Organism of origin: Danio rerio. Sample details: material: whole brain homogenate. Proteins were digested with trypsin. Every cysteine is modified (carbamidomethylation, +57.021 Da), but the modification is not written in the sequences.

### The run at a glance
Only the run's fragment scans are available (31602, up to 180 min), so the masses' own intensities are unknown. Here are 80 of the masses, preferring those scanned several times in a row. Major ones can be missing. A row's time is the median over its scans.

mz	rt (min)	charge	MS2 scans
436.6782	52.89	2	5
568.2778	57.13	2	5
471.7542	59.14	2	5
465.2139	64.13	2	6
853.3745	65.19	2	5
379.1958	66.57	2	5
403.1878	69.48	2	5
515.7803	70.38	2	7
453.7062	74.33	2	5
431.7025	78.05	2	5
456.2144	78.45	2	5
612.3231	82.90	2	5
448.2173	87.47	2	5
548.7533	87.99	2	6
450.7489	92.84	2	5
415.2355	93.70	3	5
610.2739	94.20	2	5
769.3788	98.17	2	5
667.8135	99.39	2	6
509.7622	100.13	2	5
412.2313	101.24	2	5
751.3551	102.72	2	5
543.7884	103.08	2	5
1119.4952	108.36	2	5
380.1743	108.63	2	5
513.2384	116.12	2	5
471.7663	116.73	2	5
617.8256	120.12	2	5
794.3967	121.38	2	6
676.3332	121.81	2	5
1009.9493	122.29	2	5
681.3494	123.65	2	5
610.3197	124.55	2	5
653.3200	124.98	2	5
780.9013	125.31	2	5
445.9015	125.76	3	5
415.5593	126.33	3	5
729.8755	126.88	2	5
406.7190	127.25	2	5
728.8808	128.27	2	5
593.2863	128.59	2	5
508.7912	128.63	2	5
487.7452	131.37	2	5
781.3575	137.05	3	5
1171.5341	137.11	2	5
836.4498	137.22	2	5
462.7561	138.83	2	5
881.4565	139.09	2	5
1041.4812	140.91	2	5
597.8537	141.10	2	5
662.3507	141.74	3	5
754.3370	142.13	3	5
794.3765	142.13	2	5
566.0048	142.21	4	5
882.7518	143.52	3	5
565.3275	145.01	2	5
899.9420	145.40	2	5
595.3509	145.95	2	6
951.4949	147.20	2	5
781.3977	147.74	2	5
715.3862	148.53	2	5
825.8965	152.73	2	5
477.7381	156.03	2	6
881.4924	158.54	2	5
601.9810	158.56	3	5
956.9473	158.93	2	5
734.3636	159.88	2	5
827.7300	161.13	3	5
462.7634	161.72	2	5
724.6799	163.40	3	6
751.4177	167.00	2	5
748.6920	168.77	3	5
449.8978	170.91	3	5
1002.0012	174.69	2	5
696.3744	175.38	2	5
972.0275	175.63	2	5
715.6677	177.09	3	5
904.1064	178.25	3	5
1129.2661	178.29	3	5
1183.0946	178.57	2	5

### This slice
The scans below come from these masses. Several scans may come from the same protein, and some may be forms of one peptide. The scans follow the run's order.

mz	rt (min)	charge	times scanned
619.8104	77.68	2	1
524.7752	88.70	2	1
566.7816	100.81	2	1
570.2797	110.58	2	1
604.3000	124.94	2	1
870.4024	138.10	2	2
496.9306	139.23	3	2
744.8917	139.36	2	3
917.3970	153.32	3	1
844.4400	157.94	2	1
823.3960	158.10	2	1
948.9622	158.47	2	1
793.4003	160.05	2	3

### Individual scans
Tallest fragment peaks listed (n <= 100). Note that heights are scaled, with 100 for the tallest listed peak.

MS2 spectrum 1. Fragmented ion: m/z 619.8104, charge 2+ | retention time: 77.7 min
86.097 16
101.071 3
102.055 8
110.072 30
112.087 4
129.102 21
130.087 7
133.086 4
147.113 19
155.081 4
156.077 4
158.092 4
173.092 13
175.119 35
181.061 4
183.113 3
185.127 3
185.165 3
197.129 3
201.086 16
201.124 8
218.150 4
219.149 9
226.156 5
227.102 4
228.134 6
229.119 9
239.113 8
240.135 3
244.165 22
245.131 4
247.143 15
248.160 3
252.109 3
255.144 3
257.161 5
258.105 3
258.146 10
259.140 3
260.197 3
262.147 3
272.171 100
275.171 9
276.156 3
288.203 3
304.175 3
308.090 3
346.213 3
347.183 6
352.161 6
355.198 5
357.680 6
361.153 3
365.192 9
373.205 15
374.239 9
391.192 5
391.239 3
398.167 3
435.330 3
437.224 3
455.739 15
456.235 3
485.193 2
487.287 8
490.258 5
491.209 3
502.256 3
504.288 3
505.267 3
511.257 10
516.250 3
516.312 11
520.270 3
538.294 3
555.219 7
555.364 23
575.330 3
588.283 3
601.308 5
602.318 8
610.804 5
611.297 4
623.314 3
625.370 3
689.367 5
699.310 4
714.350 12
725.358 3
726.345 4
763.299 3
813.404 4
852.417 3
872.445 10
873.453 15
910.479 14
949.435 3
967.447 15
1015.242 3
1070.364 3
Explained peaks: 175.119 y1, 272.171 y2, 229.119 b2, 852.417 b8, 967.447 b9, 158.092 y1-NH3, 255.144 y2-NH3, 949.435 b9-H2O, 201.124 a2, 610.804 parent-H2O^2, 611.297 parent-NH3^2, 352.161 int HVD, 102.055 Imm-E, 110.072 Imm-H, 112.087 Imm-R-NH3
Top candidate: VEATNTHVDPR, 0.55

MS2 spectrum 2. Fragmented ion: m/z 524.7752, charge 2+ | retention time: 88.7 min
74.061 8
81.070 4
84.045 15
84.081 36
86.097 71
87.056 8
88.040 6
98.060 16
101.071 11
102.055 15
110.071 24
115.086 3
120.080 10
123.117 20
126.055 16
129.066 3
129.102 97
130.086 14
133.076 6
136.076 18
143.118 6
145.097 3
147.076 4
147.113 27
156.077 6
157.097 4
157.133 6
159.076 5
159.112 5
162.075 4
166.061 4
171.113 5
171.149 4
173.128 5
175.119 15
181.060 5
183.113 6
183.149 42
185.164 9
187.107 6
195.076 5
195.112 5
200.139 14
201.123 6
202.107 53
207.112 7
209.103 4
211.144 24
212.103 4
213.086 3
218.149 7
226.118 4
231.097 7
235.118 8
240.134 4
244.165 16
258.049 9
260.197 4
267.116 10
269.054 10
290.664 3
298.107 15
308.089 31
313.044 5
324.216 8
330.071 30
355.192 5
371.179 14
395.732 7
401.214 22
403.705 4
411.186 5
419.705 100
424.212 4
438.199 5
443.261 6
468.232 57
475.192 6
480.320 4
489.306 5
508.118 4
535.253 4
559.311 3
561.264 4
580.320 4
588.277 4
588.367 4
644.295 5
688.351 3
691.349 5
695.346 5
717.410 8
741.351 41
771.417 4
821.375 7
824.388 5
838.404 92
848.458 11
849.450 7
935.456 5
Explained peaks: 401.214 y3, 644.295 y5, 741.351 y6, 371.179 y6^2, 838.404 y7, 419.705 y7^2, 935.456 y8, 468.232 y8^2, 211.144 b2, 821.375 y7-NH3, 183.149 a2, 438.199 int PPNE, 535.253 int PPPNE, 691.349 int PPNEPR, 84.045 Imm-E-H2O, 86.097 Imm-L/I, 87.056 Imm-N, 102.055 Imm-E
Top candidate: IPPPNEPRE, 0.99

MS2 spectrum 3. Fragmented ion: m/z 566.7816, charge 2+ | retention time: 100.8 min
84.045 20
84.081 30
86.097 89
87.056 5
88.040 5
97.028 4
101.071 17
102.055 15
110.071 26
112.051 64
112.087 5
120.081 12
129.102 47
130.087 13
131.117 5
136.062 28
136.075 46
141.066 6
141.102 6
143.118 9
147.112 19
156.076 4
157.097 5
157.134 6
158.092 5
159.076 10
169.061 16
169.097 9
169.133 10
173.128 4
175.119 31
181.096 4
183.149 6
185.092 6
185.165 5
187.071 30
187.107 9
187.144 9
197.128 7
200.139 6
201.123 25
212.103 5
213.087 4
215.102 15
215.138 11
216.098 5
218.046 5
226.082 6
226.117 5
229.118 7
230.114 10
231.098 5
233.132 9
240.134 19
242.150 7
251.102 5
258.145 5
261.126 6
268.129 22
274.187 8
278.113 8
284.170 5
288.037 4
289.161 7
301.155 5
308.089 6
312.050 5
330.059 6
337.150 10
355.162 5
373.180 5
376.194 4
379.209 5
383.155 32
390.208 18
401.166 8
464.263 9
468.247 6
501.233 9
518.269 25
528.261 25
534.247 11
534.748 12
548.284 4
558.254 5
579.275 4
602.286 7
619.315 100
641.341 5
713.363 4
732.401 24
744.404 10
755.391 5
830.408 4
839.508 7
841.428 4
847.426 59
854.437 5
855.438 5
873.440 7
Explained peaks: 175.119 y1, 289.161 y2, 390.208 y3, 518.269 y4, 619.315 y5, 732.401 y6, 847.426 y7, 187.071 b2, 401.166 b4, 158.092 y1-NH3, 373.180 y3-NH3, 602.286 y5-NH3, 301.155 y5-H2O^2, 830.408 y7-NH3, 169.061 b2-H2O, 268.129 b3-H2O, 383.155 b4-H2O, 102.055 a1, 159.076 a2, 258.145 a3, 84.045 Imm-E-H2O, 86.097 Imm-L/I, 87.056 Imm-N, 88.040 Imm-D, 101.071 Imm-Q, 112.087 Imm-R-NH3
Top candidate: EGVDITQTNR, 0.99

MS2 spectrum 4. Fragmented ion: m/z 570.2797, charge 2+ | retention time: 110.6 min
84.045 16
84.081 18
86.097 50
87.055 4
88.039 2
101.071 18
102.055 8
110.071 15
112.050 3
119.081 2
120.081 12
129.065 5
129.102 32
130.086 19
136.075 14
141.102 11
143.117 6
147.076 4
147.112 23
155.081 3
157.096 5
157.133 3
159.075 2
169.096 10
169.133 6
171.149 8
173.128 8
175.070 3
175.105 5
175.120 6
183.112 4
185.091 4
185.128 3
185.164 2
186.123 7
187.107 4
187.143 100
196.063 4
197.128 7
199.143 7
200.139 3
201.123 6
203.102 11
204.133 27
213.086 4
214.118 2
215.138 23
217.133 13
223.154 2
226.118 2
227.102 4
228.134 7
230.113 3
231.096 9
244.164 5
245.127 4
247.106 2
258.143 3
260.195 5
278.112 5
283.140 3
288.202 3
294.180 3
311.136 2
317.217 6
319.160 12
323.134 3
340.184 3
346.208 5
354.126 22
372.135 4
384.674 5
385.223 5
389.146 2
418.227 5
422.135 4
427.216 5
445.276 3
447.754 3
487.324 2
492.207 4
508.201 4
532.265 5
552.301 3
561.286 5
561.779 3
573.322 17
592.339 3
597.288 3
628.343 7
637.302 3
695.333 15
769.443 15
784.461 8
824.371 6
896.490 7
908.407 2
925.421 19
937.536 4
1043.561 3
Explained peaks: 147.112 y1, 204.133 y2, 319.160 y3, 418.227 y4, 532.265 y5, 695.333 y6, 824.371 y7, 925.421 y8, 215.138 b2, 129.102 y1-H2O, 130.086 y1-NH3, 186.123 y2-H2O, 187.107 y2-NH3, 197.128 b2-H2O, 427.216 b4-H2O, 187.143 a2, 203.102 int TE-CO, 213.086 int TE-H2O, 214.118 int NV, 231.096 int TE, 278.112 int YN, 492.207 int YNVD, 508.201 int TEYN, 84.045 Imm-E-H2O, 84.081 Imm-K-NH3, 86.097 Imm-L/I, 87.055 Imm-N, 88.039 Imm-D, 102.055 Imm-E, 136.075 Imm-Y
Top candidate: TLTEYNVDGK, 0.90

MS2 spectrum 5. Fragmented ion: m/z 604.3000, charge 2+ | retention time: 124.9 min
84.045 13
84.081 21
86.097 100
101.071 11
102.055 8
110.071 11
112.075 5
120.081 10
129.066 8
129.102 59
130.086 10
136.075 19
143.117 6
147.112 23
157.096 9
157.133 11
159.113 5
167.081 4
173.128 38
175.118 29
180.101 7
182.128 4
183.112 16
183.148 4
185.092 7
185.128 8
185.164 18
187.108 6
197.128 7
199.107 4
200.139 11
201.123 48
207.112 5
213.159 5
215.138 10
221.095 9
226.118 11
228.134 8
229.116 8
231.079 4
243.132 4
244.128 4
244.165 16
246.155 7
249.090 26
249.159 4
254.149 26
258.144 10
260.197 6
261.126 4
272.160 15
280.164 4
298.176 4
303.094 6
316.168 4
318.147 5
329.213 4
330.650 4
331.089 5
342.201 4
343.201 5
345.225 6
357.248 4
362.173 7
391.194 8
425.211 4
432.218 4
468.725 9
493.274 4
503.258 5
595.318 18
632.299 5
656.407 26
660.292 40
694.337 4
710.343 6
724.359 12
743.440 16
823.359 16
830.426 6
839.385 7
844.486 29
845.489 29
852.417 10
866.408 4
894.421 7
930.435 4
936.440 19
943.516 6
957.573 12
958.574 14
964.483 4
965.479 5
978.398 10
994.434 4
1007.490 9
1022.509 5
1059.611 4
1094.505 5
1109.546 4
Explained peaks: 175.118 y1, 391.194 y3, 660.292 y6, 330.650 y6^2, 823.359 y7, 936.440 y8, 468.725 y8^2, 1094.505 y10, 201.123 b2, 272.160 b3, 183.112 b2-H2O, 254.149 b3-H2O, 173.128 a2, 244.165 a3, 318.147 int YPG, 86.097 Imm-L/I, 136.075 Imm-Y
Top candidate: ISALYPGDTDR, 0.99
Likely co-fragmented peptide: M(+15.99)TLTSPTIVAR/2 at m/z 603.33, with 246.155 y2, 249.090 b2, 345.225 y3, 362.173 b3, 656.407 y6, 743.440 y7, 844.486 y8, 957.573 y9

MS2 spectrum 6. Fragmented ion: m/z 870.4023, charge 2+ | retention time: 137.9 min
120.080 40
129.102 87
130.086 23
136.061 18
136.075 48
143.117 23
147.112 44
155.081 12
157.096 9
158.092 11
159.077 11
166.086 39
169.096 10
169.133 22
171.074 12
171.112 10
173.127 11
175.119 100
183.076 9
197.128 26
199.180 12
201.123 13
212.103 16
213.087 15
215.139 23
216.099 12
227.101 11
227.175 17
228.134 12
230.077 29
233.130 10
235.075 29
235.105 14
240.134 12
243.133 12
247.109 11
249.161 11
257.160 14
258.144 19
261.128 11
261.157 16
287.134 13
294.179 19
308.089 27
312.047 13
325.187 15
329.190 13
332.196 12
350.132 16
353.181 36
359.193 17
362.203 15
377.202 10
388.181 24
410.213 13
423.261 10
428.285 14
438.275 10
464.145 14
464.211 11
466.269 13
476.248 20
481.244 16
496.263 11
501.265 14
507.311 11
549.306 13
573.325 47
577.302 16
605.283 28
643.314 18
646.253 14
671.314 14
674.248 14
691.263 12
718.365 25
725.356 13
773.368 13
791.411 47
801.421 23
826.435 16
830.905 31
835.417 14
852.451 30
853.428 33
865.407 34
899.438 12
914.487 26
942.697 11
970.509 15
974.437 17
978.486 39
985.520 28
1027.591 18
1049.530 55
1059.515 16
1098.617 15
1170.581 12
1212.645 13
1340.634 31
Explained peaks: 147.112 y1, 362.203 y3, 476.248 y4, 605.283 y5, 718.365 y6, 865.407 y7, 978.486 y8, 1049.530 y9, 235.075 b2, 464.145 b4, 691.263 b6, 129.102 y1-H2O, 130.086 y1-NH3, 257.160 y2-H2O, 258.144 y2-NH3, 914.487 y8-CH4SO, 481.244 y8-NH3^2, 1098.617 y10-CH4SO, 171.074 b2-CH4SO, 674.248 b6-NH3
Top candidate: M(+15.99)SNDNLALM(+15.99)IENSQK, 0.99

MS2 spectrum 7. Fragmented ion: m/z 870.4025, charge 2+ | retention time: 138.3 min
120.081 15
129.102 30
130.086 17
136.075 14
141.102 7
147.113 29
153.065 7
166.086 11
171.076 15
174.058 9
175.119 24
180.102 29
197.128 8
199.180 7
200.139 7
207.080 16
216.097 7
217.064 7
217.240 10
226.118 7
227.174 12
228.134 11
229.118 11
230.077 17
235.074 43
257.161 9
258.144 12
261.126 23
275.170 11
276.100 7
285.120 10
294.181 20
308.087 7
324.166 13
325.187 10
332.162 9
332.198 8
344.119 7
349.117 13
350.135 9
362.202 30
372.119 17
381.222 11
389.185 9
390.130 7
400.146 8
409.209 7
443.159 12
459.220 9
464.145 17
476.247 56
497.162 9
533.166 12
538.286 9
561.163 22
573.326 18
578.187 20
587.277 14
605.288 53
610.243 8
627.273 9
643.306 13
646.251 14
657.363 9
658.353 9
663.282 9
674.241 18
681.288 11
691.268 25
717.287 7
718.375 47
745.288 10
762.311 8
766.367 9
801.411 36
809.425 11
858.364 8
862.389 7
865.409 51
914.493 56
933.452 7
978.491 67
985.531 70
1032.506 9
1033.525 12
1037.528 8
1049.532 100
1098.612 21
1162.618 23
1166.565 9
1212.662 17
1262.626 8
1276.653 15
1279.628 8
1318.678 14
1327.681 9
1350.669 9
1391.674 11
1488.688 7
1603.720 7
Same precursor as scan 6 and at about the same time. The peaks in common include that scan's y1, y3, y4, y5, y6, y7, y8 and y9.
Explained peaks: 147.113 y1, 275.170 y2, 362.202 y3, 476.247 y4, 605.288 y5, 718.375 y6, 865.409 y7, 978.491 y8, 1049.532 y9, 1162.618 y10, 1276.653 y11, 1391.674 y12, 235.074 b2, 349.117 b3, 464.145 b4, 578.187 b5, 691.268 b6, 762.311 b7, 129.102 y1-H2O, 130.086 y1-NH3, 257.161 y2-H2O, 258.144 y2-NH3, 459.220 y4-NH3, 587.277 y5-H2O, 801.411 y7-CH4SO, 914.493 y8-CH4SO, 985.531 y9-CH4SO, 1032.506 y9-NH3, 1098.612 y10-CH4SO, 1212.662 y11-CH4SO, 1327.681 y12-CH4SO, 1488.688 y13-NH3, 171.076 b2-CH4SO, 217.064 b2-H2O, 285.120 b3-CH4SO, 400.146 b4-CH4SO, 561.163 b5-NH3, 627.273 b6-CH4SO, 674.241 b6-NH3, 745.288 b7-NH3, 858.364 b8-NH3, 207.080 a2, 200.139 int NL-CO, 216.097 int SQ, 228.134 int NL, 230.077 int ND, 261.126 int LM(+15.99), 332.162 int ALM(+15.99), 344.119 int NDN
Top candidate: M(+15.99)SNDNLALM(+15.99)IENSQK, 0.99

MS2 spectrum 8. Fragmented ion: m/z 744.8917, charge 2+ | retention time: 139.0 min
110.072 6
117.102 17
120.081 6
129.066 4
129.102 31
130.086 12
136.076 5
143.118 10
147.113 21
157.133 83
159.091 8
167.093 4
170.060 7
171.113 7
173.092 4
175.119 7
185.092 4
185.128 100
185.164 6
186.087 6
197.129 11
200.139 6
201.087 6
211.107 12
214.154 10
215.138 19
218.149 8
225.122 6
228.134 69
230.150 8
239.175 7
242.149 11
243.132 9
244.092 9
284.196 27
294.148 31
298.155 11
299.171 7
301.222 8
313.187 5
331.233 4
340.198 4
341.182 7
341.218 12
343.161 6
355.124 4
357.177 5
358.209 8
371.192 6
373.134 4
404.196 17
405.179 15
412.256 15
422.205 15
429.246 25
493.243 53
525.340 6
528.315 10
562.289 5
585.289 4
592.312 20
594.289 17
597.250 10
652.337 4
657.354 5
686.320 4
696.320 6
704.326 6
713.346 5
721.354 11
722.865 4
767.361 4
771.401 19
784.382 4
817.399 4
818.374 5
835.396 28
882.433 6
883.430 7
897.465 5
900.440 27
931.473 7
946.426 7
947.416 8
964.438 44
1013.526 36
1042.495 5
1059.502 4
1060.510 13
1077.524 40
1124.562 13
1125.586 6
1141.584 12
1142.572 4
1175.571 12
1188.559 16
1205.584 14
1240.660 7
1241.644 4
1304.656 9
Explained peaks: 147.113 y1, 294.148 y2, 422.205 y3, 493.243 y4, 592.312 y5, 721.354 y6, 835.396 y7, 964.438 y8, 1077.524 y9, 1205.584 y10, 1304.656 y11, 185.128 b2, 284.196 b3, 412.256 b4, 525.340 b5, 897.465 b8, 129.102 y1-H2O, 130.086 y1-NH3, 230.150 y2-CH4SO, 358.209 y3-CH4SO, 404.196 y3-H2O, 405.179 y3-NH3, 429.246 y4-CH4SO, 528.315 y5-CH4SO, 657.354 y6-CH4SO, 704.326 y6-NH3, 771.401 y7-CH4SO, 818.374 y7-NH3, 900.440 y8-CH4SO, 946.426 y8-H2O, 947.416 y8-NH3, 1013.526 y9-CH4SO, 1141.584 y10-CH4SO, 1188.559 y10-NH3, 594.289 y10-H2O^2, 157.133 a2, 143.118 int VA-CO, 171.113 int VA, 200.139 int VQ-CO, 214.154 int QL-CO, 215.138 int LE-CO, 225.122 int LE-H2O, 228.134 int VQ, 242.149 int QL, 243.132 int LE, 244.092 int EN, 299.171 int VAQ, 341.218 int IVQ, 343.161 int NEV, 355.124 int ENE-H2O, 357.177 int LEN, 371.192 int QLE, 373.134 int ENE
Top candidate: AIVQLENEVAQM(+15.99)K, 0.99

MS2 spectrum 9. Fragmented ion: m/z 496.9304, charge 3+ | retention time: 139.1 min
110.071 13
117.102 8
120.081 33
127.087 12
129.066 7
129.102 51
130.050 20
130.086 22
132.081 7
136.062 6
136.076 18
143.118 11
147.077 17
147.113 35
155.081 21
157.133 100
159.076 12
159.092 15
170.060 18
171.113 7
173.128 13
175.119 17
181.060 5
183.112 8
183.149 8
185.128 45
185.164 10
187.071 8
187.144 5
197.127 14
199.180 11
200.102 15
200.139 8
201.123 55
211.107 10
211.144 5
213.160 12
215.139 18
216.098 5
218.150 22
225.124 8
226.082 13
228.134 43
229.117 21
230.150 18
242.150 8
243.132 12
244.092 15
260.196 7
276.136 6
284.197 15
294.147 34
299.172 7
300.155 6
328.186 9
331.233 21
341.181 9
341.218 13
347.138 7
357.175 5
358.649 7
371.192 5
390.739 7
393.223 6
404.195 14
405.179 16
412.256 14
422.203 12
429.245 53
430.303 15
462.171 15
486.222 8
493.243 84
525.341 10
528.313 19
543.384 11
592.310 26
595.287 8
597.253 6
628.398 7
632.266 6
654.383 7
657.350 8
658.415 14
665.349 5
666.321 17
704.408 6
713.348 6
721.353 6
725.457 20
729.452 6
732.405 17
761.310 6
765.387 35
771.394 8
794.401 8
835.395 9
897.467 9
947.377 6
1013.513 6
Same neutral mass as scan 8, in a different charge state and at about the same time. Recurring here: that scan's b8, y1, y2, y3, y4, y5, y6 and y7.
Explained peaks: 147.113 y1, 294.147 y2, 422.203 y3, 493.243 y4, 592.310 y5, 721.353 y6, 835.395 y7, 185.128 b2, 284.197 b3, 412.256 b4, 525.341 b5, 654.383 b6, 897.467 b8, 129.102 y1-H2O, 130.086 y1-NH3, 230.150 y2-CH4SO, 276.136 y2-H2O, 404.195 y3-H2O, 405.179 y3-NH3, 429.245 y4-CH4SO, 528.313 y5-CH4SO, 771.394 y7-CH4SO, 157.133 a2, 299.172 int VAQ, 300.155 int EVA, 341.218 int IVQ, 347.138 int AQM(+15.99), 357.175 int LEN, 371.192 int QLE, 486.222 int LENE
Top candidate: AIVQLENEVAQM(+15.99)K, 0.99
Likely co-fragmented peptide: WKDSDEADLVLAK/3 at m/z 497.26, with 218.150 y2, 331.233 y3, 430.303 y4, 543.384 y5, 632.266 b5, 658.415 y6, 729.452 y7, 761.310 b6, 947.377 b8

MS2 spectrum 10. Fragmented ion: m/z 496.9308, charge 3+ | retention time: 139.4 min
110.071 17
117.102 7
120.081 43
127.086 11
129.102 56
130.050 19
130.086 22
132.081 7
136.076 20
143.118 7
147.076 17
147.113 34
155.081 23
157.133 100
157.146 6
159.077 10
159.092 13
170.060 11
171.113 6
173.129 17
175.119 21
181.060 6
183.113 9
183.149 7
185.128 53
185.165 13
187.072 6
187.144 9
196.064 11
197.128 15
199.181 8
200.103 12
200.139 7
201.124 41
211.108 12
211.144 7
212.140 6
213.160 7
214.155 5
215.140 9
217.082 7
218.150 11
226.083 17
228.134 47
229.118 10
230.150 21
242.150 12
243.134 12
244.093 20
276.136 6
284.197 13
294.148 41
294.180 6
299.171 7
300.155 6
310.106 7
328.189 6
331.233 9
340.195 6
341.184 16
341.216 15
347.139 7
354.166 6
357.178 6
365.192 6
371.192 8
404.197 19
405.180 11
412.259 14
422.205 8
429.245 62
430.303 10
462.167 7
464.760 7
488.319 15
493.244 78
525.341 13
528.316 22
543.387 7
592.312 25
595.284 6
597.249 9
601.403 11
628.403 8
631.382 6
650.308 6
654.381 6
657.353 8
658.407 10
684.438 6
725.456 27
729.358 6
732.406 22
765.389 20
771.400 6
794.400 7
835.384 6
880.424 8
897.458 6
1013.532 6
Same precursor as scan 9 and at about the same time. Shared peaks include that scan's b5, b6, b8, y1, y2, y3, y4 and y5.
Explained peaks: 147.113 y1, 294.148 y2, 422.205 y3, 493.244 y4, 592.312 y5, 185.128 b2, 284.197 b3, 412.259 b4, 525.341 b5, 654.381 b6, 897.458 b8, 129.102 y1-H2O, 130.086 y1-NH3, 230.150 y2-CH4SO, 276.136 y2-H2O, 404.197 y3-H2O, 405.180 y3-NH3, 429.245 y4-CH4SO, 528.316 y5-CH4SO, 657.353 y6-CH4SO, 771.400 y7-CH4SO, 1013.532 y9-CH4SO, 157.133 a2, 299.171 int VAQ, 300.155 int EVA, 341.216 int IVQ, 347.139 int AQM(+15.99), 357.178 int LEN, 371.192 int QLE
Top candidate: AIVQLENEVAQM(+15.99)K, 0.99

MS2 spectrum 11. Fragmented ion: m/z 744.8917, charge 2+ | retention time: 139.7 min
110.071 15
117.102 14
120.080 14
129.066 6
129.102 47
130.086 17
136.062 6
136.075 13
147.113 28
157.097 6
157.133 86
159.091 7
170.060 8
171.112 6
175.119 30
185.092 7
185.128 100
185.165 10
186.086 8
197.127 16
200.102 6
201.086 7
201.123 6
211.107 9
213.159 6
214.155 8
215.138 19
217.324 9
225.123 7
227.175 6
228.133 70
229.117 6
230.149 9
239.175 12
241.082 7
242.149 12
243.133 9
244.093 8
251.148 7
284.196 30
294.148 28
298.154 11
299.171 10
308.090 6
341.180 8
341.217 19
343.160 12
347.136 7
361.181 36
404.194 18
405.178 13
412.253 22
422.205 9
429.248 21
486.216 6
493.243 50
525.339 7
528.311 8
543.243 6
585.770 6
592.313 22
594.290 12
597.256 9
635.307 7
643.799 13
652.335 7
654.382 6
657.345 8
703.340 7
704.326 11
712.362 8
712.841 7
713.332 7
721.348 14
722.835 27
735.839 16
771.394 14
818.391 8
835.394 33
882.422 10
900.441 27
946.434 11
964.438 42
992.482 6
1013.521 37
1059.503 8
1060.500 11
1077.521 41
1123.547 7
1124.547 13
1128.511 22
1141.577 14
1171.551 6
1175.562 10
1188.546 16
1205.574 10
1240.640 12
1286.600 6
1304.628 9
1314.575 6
Same precursor as scan 8. The peaks in common include scan 8's y3, y4, y5, y6, y7, y8, y9 and y10.
Explained peaks: 147.113 y1, 294.148 y2, 422.205 y3, 493.243 y4, 592.313 y5, 721.348 y6, 361.181 y6^2, 835.394 y7, 964.438 y8, 1077.521 y9, 1205.574 y10, 185.128 b2, 284.196 b3, 412.253 b4, 525.339 b5, 654.382 b6, 129.102 y1-H2O, 130.086 y1-NH3, 230.149 y2-CH4SO, 404.194 y3-H2O, 405.178 y3-NH3, 429.248 y4-CH4SO, 528.311 y5-CH4SO, 703.340 y6-H2O, 704.326 y6-NH3, 771.394 y7-CH4SO, 900.441 y8-CH4SO, 946.434 y8-H2O, 1013.521 y9-CH4SO, 1059.503 y9-H2O, 1060.500 y9-NH3, 1141.577 y10-CH4SO, 1188.546 y10-NH3, 594.290 y10-H2O^2, 157.133 a2, 171.112 int VA, 185.165 int IV-CO, 200.102 int AQ, 201.123 int EV-CO, 211.107 int EV-H2O, 213.159 int IV, 214.155 int QL-CO, 215.138 int LE-CO, 225.123 int LE-H2O, 228.133 int VQ, 229.117 int EV, 242.149 int QL, 243.133 int LE, 244.093 int EN, 299.171 int VAQ, 341.217 int IVQ, 343.160 int NEV, 347.136 int AQM(+15.99), 486.216 int LENE
Top candidate: AIVQLENEVAQM(+15.99)K, 0.99

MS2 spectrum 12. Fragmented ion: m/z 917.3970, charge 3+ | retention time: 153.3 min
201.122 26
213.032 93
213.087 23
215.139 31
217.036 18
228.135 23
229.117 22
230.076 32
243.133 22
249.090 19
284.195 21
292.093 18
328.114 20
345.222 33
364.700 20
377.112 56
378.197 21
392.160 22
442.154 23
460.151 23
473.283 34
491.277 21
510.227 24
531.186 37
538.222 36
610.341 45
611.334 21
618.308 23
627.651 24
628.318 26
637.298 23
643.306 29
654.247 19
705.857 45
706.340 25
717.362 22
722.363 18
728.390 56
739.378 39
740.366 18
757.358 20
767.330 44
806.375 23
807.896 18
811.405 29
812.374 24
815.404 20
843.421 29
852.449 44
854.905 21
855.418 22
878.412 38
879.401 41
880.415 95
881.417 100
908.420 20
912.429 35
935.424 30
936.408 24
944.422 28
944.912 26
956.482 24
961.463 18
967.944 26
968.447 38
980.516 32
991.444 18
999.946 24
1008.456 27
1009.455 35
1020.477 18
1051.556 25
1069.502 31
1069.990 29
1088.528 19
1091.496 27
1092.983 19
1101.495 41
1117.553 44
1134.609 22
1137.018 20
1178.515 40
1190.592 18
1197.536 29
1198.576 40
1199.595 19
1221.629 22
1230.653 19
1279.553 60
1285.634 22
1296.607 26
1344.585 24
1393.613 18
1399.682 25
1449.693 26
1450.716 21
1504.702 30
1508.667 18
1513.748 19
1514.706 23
Explained peaks: 345.222 y3, 473.283 y4, 610.341 y5, 739.378 y6, 980.516 y8, 1051.556 y9, 1198.576 y10, 1285.634 y11, 1399.682 y12, 757.358 y13^2, 944.422 y16^2, 1008.456 y17^2, 1101.495 y18^2, 1137.018 y19^2, 230.076 b2, 377.112 b3, 722.363 y6-NH3, 1221.629 y11-CH4SO, 878.412 y15-NH3^2, 912.429 y16-CH4SO^2, 935.424 y16-H2O^2, 999.946 y17-NH3^2, 1092.983 y18-NH3^2, 1178.515 y20-H2O^2, 460.151 b4-H2O, 531.186 b5-H2O, 1279.553 b22-H2O^2
Top candidate: NDM(+15.99)TAWQDCVNNSM(+15.99)AQLEHQAVR, 0.99

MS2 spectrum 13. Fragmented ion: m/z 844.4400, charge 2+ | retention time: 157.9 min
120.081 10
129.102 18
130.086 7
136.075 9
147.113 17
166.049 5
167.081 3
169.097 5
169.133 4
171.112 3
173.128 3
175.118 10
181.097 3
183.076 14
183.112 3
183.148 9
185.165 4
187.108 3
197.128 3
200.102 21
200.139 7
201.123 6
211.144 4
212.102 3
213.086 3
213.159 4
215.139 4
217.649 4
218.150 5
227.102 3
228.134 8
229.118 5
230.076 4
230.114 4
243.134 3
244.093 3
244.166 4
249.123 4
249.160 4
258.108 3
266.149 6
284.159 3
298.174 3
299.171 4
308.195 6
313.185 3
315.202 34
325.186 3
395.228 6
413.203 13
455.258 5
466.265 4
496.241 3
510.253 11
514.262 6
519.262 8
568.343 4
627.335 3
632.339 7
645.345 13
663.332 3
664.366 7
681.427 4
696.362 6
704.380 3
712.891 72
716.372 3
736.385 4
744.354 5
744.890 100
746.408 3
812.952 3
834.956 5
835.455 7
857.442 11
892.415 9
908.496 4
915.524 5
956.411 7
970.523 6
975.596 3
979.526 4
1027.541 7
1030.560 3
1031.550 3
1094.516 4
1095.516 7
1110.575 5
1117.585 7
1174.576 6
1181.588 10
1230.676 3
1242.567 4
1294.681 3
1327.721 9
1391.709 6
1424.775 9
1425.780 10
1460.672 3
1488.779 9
Explained peaks: 147.113 y1, 218.150 y2, 315.202 y3, 519.262 y5, 632.339 y6, 908.496 y8, 979.526 y9, 1181.588 y11, 1294.681 y12, 1391.709 y13, 696.362 y13^2, 1488.779 y14, 744.890 y14^2, 200.102 b2, 129.102 y1-H2O, 130.086 y1-NH3, 200.139 y2-H2O, 201.123 y2-NH3, 298.174 y3-NH3, 455.258 y5-CH4SO, 568.343 y6-CH4SO, 681.427 y7-CH4SO, 915.524 y9-CH4SO, 1030.560 y10-CH4SO, 1117.585 y11-CH4SO, 1230.676 y12-CH4SO, 1327.721 y13-CH4SO, 664.366 y13-CH4SO^2, 1424.775 y14-CH4SO, 712.891 y14-CH4SO^2, 736.385 y14-NH3^2, 183.076 b2-NH3, 308.195 int PPL, 395.228 int PPLS, 413.203 int PLSD, 510.253 int PPLSD, 136.075 Imm-Y, 1425.780 y14-CH4SO iso1
Top candidate: AQPPLSDAYLLGM(+15.99)PAK, 0.99

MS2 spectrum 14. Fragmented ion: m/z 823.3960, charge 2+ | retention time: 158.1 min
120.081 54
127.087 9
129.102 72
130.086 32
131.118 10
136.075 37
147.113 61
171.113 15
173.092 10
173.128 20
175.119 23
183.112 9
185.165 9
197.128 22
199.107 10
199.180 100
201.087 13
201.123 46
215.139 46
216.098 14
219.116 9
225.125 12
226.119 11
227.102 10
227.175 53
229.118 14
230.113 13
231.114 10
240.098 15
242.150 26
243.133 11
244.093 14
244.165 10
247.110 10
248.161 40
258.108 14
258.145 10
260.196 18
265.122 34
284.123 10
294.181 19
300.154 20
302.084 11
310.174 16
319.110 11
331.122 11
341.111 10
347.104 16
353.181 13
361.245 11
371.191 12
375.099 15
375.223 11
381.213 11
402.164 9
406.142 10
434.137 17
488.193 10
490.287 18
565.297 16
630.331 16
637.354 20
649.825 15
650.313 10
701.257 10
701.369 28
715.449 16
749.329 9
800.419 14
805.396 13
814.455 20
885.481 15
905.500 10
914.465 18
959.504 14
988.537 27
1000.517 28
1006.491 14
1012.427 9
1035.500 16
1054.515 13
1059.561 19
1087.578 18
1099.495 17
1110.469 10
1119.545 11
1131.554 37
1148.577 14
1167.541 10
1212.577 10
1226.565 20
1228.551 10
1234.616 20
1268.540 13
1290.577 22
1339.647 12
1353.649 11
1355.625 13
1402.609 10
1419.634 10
Explained peaks: 147.113 y1, 248.161 y2, 361.245 y3, 490.287 y4, 637.354 y5, 800.419 y6, 914.465 y7, 1290.577 y11, 227.175 b2, 129.102 y1-H2O, 130.086 y1-NH3, 1054.515 y9-CH4SO, 1226.565 y11-CH4SO, 199.180 a2, 300.154 int LEG, 319.110 int GM(+15.99)N, 434.137 int DGM(+15.99)N, 120.081 Imm-F, 136.075 Imm-Y
Top candidate: ILEGDGM(+15.99)NYFEITK, 0.99

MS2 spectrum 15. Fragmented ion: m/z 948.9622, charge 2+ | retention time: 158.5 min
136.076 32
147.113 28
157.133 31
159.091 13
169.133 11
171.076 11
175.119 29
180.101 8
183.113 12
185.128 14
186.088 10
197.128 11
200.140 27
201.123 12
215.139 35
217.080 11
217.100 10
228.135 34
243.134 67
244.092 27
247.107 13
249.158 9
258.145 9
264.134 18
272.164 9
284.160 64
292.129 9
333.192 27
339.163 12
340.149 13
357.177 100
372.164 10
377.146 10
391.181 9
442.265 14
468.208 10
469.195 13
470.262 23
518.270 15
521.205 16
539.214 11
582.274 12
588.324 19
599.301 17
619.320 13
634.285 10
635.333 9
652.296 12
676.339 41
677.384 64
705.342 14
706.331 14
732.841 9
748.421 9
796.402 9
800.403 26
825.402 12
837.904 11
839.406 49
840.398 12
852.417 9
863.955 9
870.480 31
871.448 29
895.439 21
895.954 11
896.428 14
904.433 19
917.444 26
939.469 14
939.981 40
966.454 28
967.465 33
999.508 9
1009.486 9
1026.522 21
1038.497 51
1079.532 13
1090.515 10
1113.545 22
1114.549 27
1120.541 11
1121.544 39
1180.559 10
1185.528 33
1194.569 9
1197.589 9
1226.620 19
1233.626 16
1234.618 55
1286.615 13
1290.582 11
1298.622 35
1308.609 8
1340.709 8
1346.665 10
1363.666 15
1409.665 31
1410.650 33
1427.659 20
Explained peaks: 147.113 y1, 333.192 y2, 518.270 y4, 619.320 y5, 676.339 y6, 839.406 y7, 967.465 y8, 1038.497 y9, 1185.528 y10, 1298.622 y11, 1427.659 y12, 243.134 b2, 357.177 b3, 470.262 b4, 599.301 b5, 1234.618 y11-CH4SO, 1363.666 y12-CH4SO, 1409.665 y12-H2O, 1410.650 y12-NH3, 339.163 b3-H2O, 340.149 b3-NH3, 582.274 b5-NH3, 215.139 a2, 442.265 a4, 372.164 int NAW, 136.076 Imm-Y, 159.091 Imm-W
Top candidate: IENLELM(+15.99)AQYGTNAWK, 0.99
Likely co-fragmented peptide: ATFNDILDQEIGTSDKK/2 at m/z 947.98, with 635.333 y6, 748.421 y7, 1120.541 y10, 1233.626 y11

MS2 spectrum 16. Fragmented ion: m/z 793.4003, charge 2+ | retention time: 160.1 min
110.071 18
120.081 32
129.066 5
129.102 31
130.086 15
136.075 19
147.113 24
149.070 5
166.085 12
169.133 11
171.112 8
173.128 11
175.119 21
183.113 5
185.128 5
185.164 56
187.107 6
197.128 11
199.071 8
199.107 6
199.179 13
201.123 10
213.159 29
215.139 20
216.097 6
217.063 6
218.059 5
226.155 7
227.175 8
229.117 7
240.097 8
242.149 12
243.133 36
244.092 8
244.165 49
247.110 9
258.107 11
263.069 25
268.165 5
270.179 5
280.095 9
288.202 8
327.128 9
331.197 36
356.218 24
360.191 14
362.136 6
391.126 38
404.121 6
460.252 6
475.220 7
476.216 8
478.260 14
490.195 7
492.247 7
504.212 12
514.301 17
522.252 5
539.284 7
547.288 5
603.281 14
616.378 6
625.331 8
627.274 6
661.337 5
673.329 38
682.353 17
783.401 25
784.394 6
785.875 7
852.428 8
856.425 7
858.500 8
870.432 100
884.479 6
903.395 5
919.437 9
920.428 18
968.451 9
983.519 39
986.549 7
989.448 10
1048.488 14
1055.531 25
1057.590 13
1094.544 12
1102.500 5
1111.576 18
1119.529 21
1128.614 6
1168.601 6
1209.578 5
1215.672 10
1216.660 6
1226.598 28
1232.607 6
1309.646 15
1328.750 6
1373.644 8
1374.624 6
Explained peaks: 147.113 y1, 244.165 y2, 331.197 y3, 478.260 y4, 625.331 y5, 682.353 y6, 783.401 y7, 870.432 y8, 983.519 y9, 1111.576 y10, 1226.598 y11, 1373.644 y12, 213.159 b2, 360.191 b3, 475.220 b4, 603.281 b5, 129.102 y1-H2O, 130.086 y1-NH3, 226.155 y2-H2O, 460.252 y4-H2O, 852.428 y8-H2O, 1094.544 y10-NH3, 547.288 y10-H2O^2, 1209.578 y11-NH3, 1309.646 y12-CH4SO, 539.284 b5-CH4SO, 185.164 a2, 784.394 parent-H2O^2, 173.128 int IS-CO, 183.113 int IS-H2O, 201.123 int IS, 216.097 int DQ-CO, 242.149 int QI, 244.092 int DQ, 247.110 int VM(+15.99), 263.069 int M(+15.99)D, 362.136 int VM(+15.99)D, 391.126 int M(+15.99)DQ, 490.195 int VM(+15.99)DQ, 504.212 int M(+15.99)DQI, 120.081 Imm-F
Top candidate: LVM(+15.99)DQISTGFFSPK, 0.99
Likely co-fragmented peptide: EQLSAAQLELTNLR/2 at m/z 793.43, with 175.119 y1, 258.107 b2, 288.202 y2, 616.378 y5, 858.500 y7, 1057.590 y9, 1215.672 y11, 1328.750 y12

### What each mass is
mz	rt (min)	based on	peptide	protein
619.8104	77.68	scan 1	VEATNTHVDPR (uncertain)	cdh11, if the peptide is right
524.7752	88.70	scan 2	IPPPNEPRE	pygb
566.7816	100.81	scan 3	EGVDITQTNR	bag6
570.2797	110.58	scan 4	TLTEYNVDGK	bag6
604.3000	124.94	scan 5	ISALYPGDTDR	pygb
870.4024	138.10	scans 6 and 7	M(+15.99)SNDNLALM(+15.99)IENSQK	bcas2
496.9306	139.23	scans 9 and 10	AIVQLENEVAQM(+15.99)K	bcas2
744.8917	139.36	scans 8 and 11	AIVQLENEVAQM(+15.99)K	bcas2
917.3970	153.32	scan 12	NDM(+15.99)TAWQDCVNNSM(+15.99)AQLEHQAVR	bcas2
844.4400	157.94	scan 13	AQPPLSDAYLLGM(+15.99)PAK	bag6
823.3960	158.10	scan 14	ILEGDGM(+15.99)NYFEITK	cdh11
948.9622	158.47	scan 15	IENLELM(+15.99)AQYGTNAWK	bcas2
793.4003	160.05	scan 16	LVM(+15.99)DQISTGFFSPK	pygb

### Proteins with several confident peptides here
- Scans 2, 5 and 16: 3 peptides of Alpha-1,4 glucan phosphorylase (pygb, A4IG19). These scans cover residues 415-425, 741-754 and 835-843 of its 843 residues.
- Scans 3, 4 and 13: 3 peptides of Large proline-rich protein BAG6 isoform X1 (bag6, A0AC58HBV5). These scans cover residues 63-72, 906-915 and 1111-1126 of its 1209 residues.
- Scans 6, 7, 8, 9, 10, 11, 12 and 15: 4 peptides of Pre-mRNA-splicing factor SPF27 (bcas2, Q5RKQ0). These scans cover residues 98-151 and 198-210 of its 225 residues.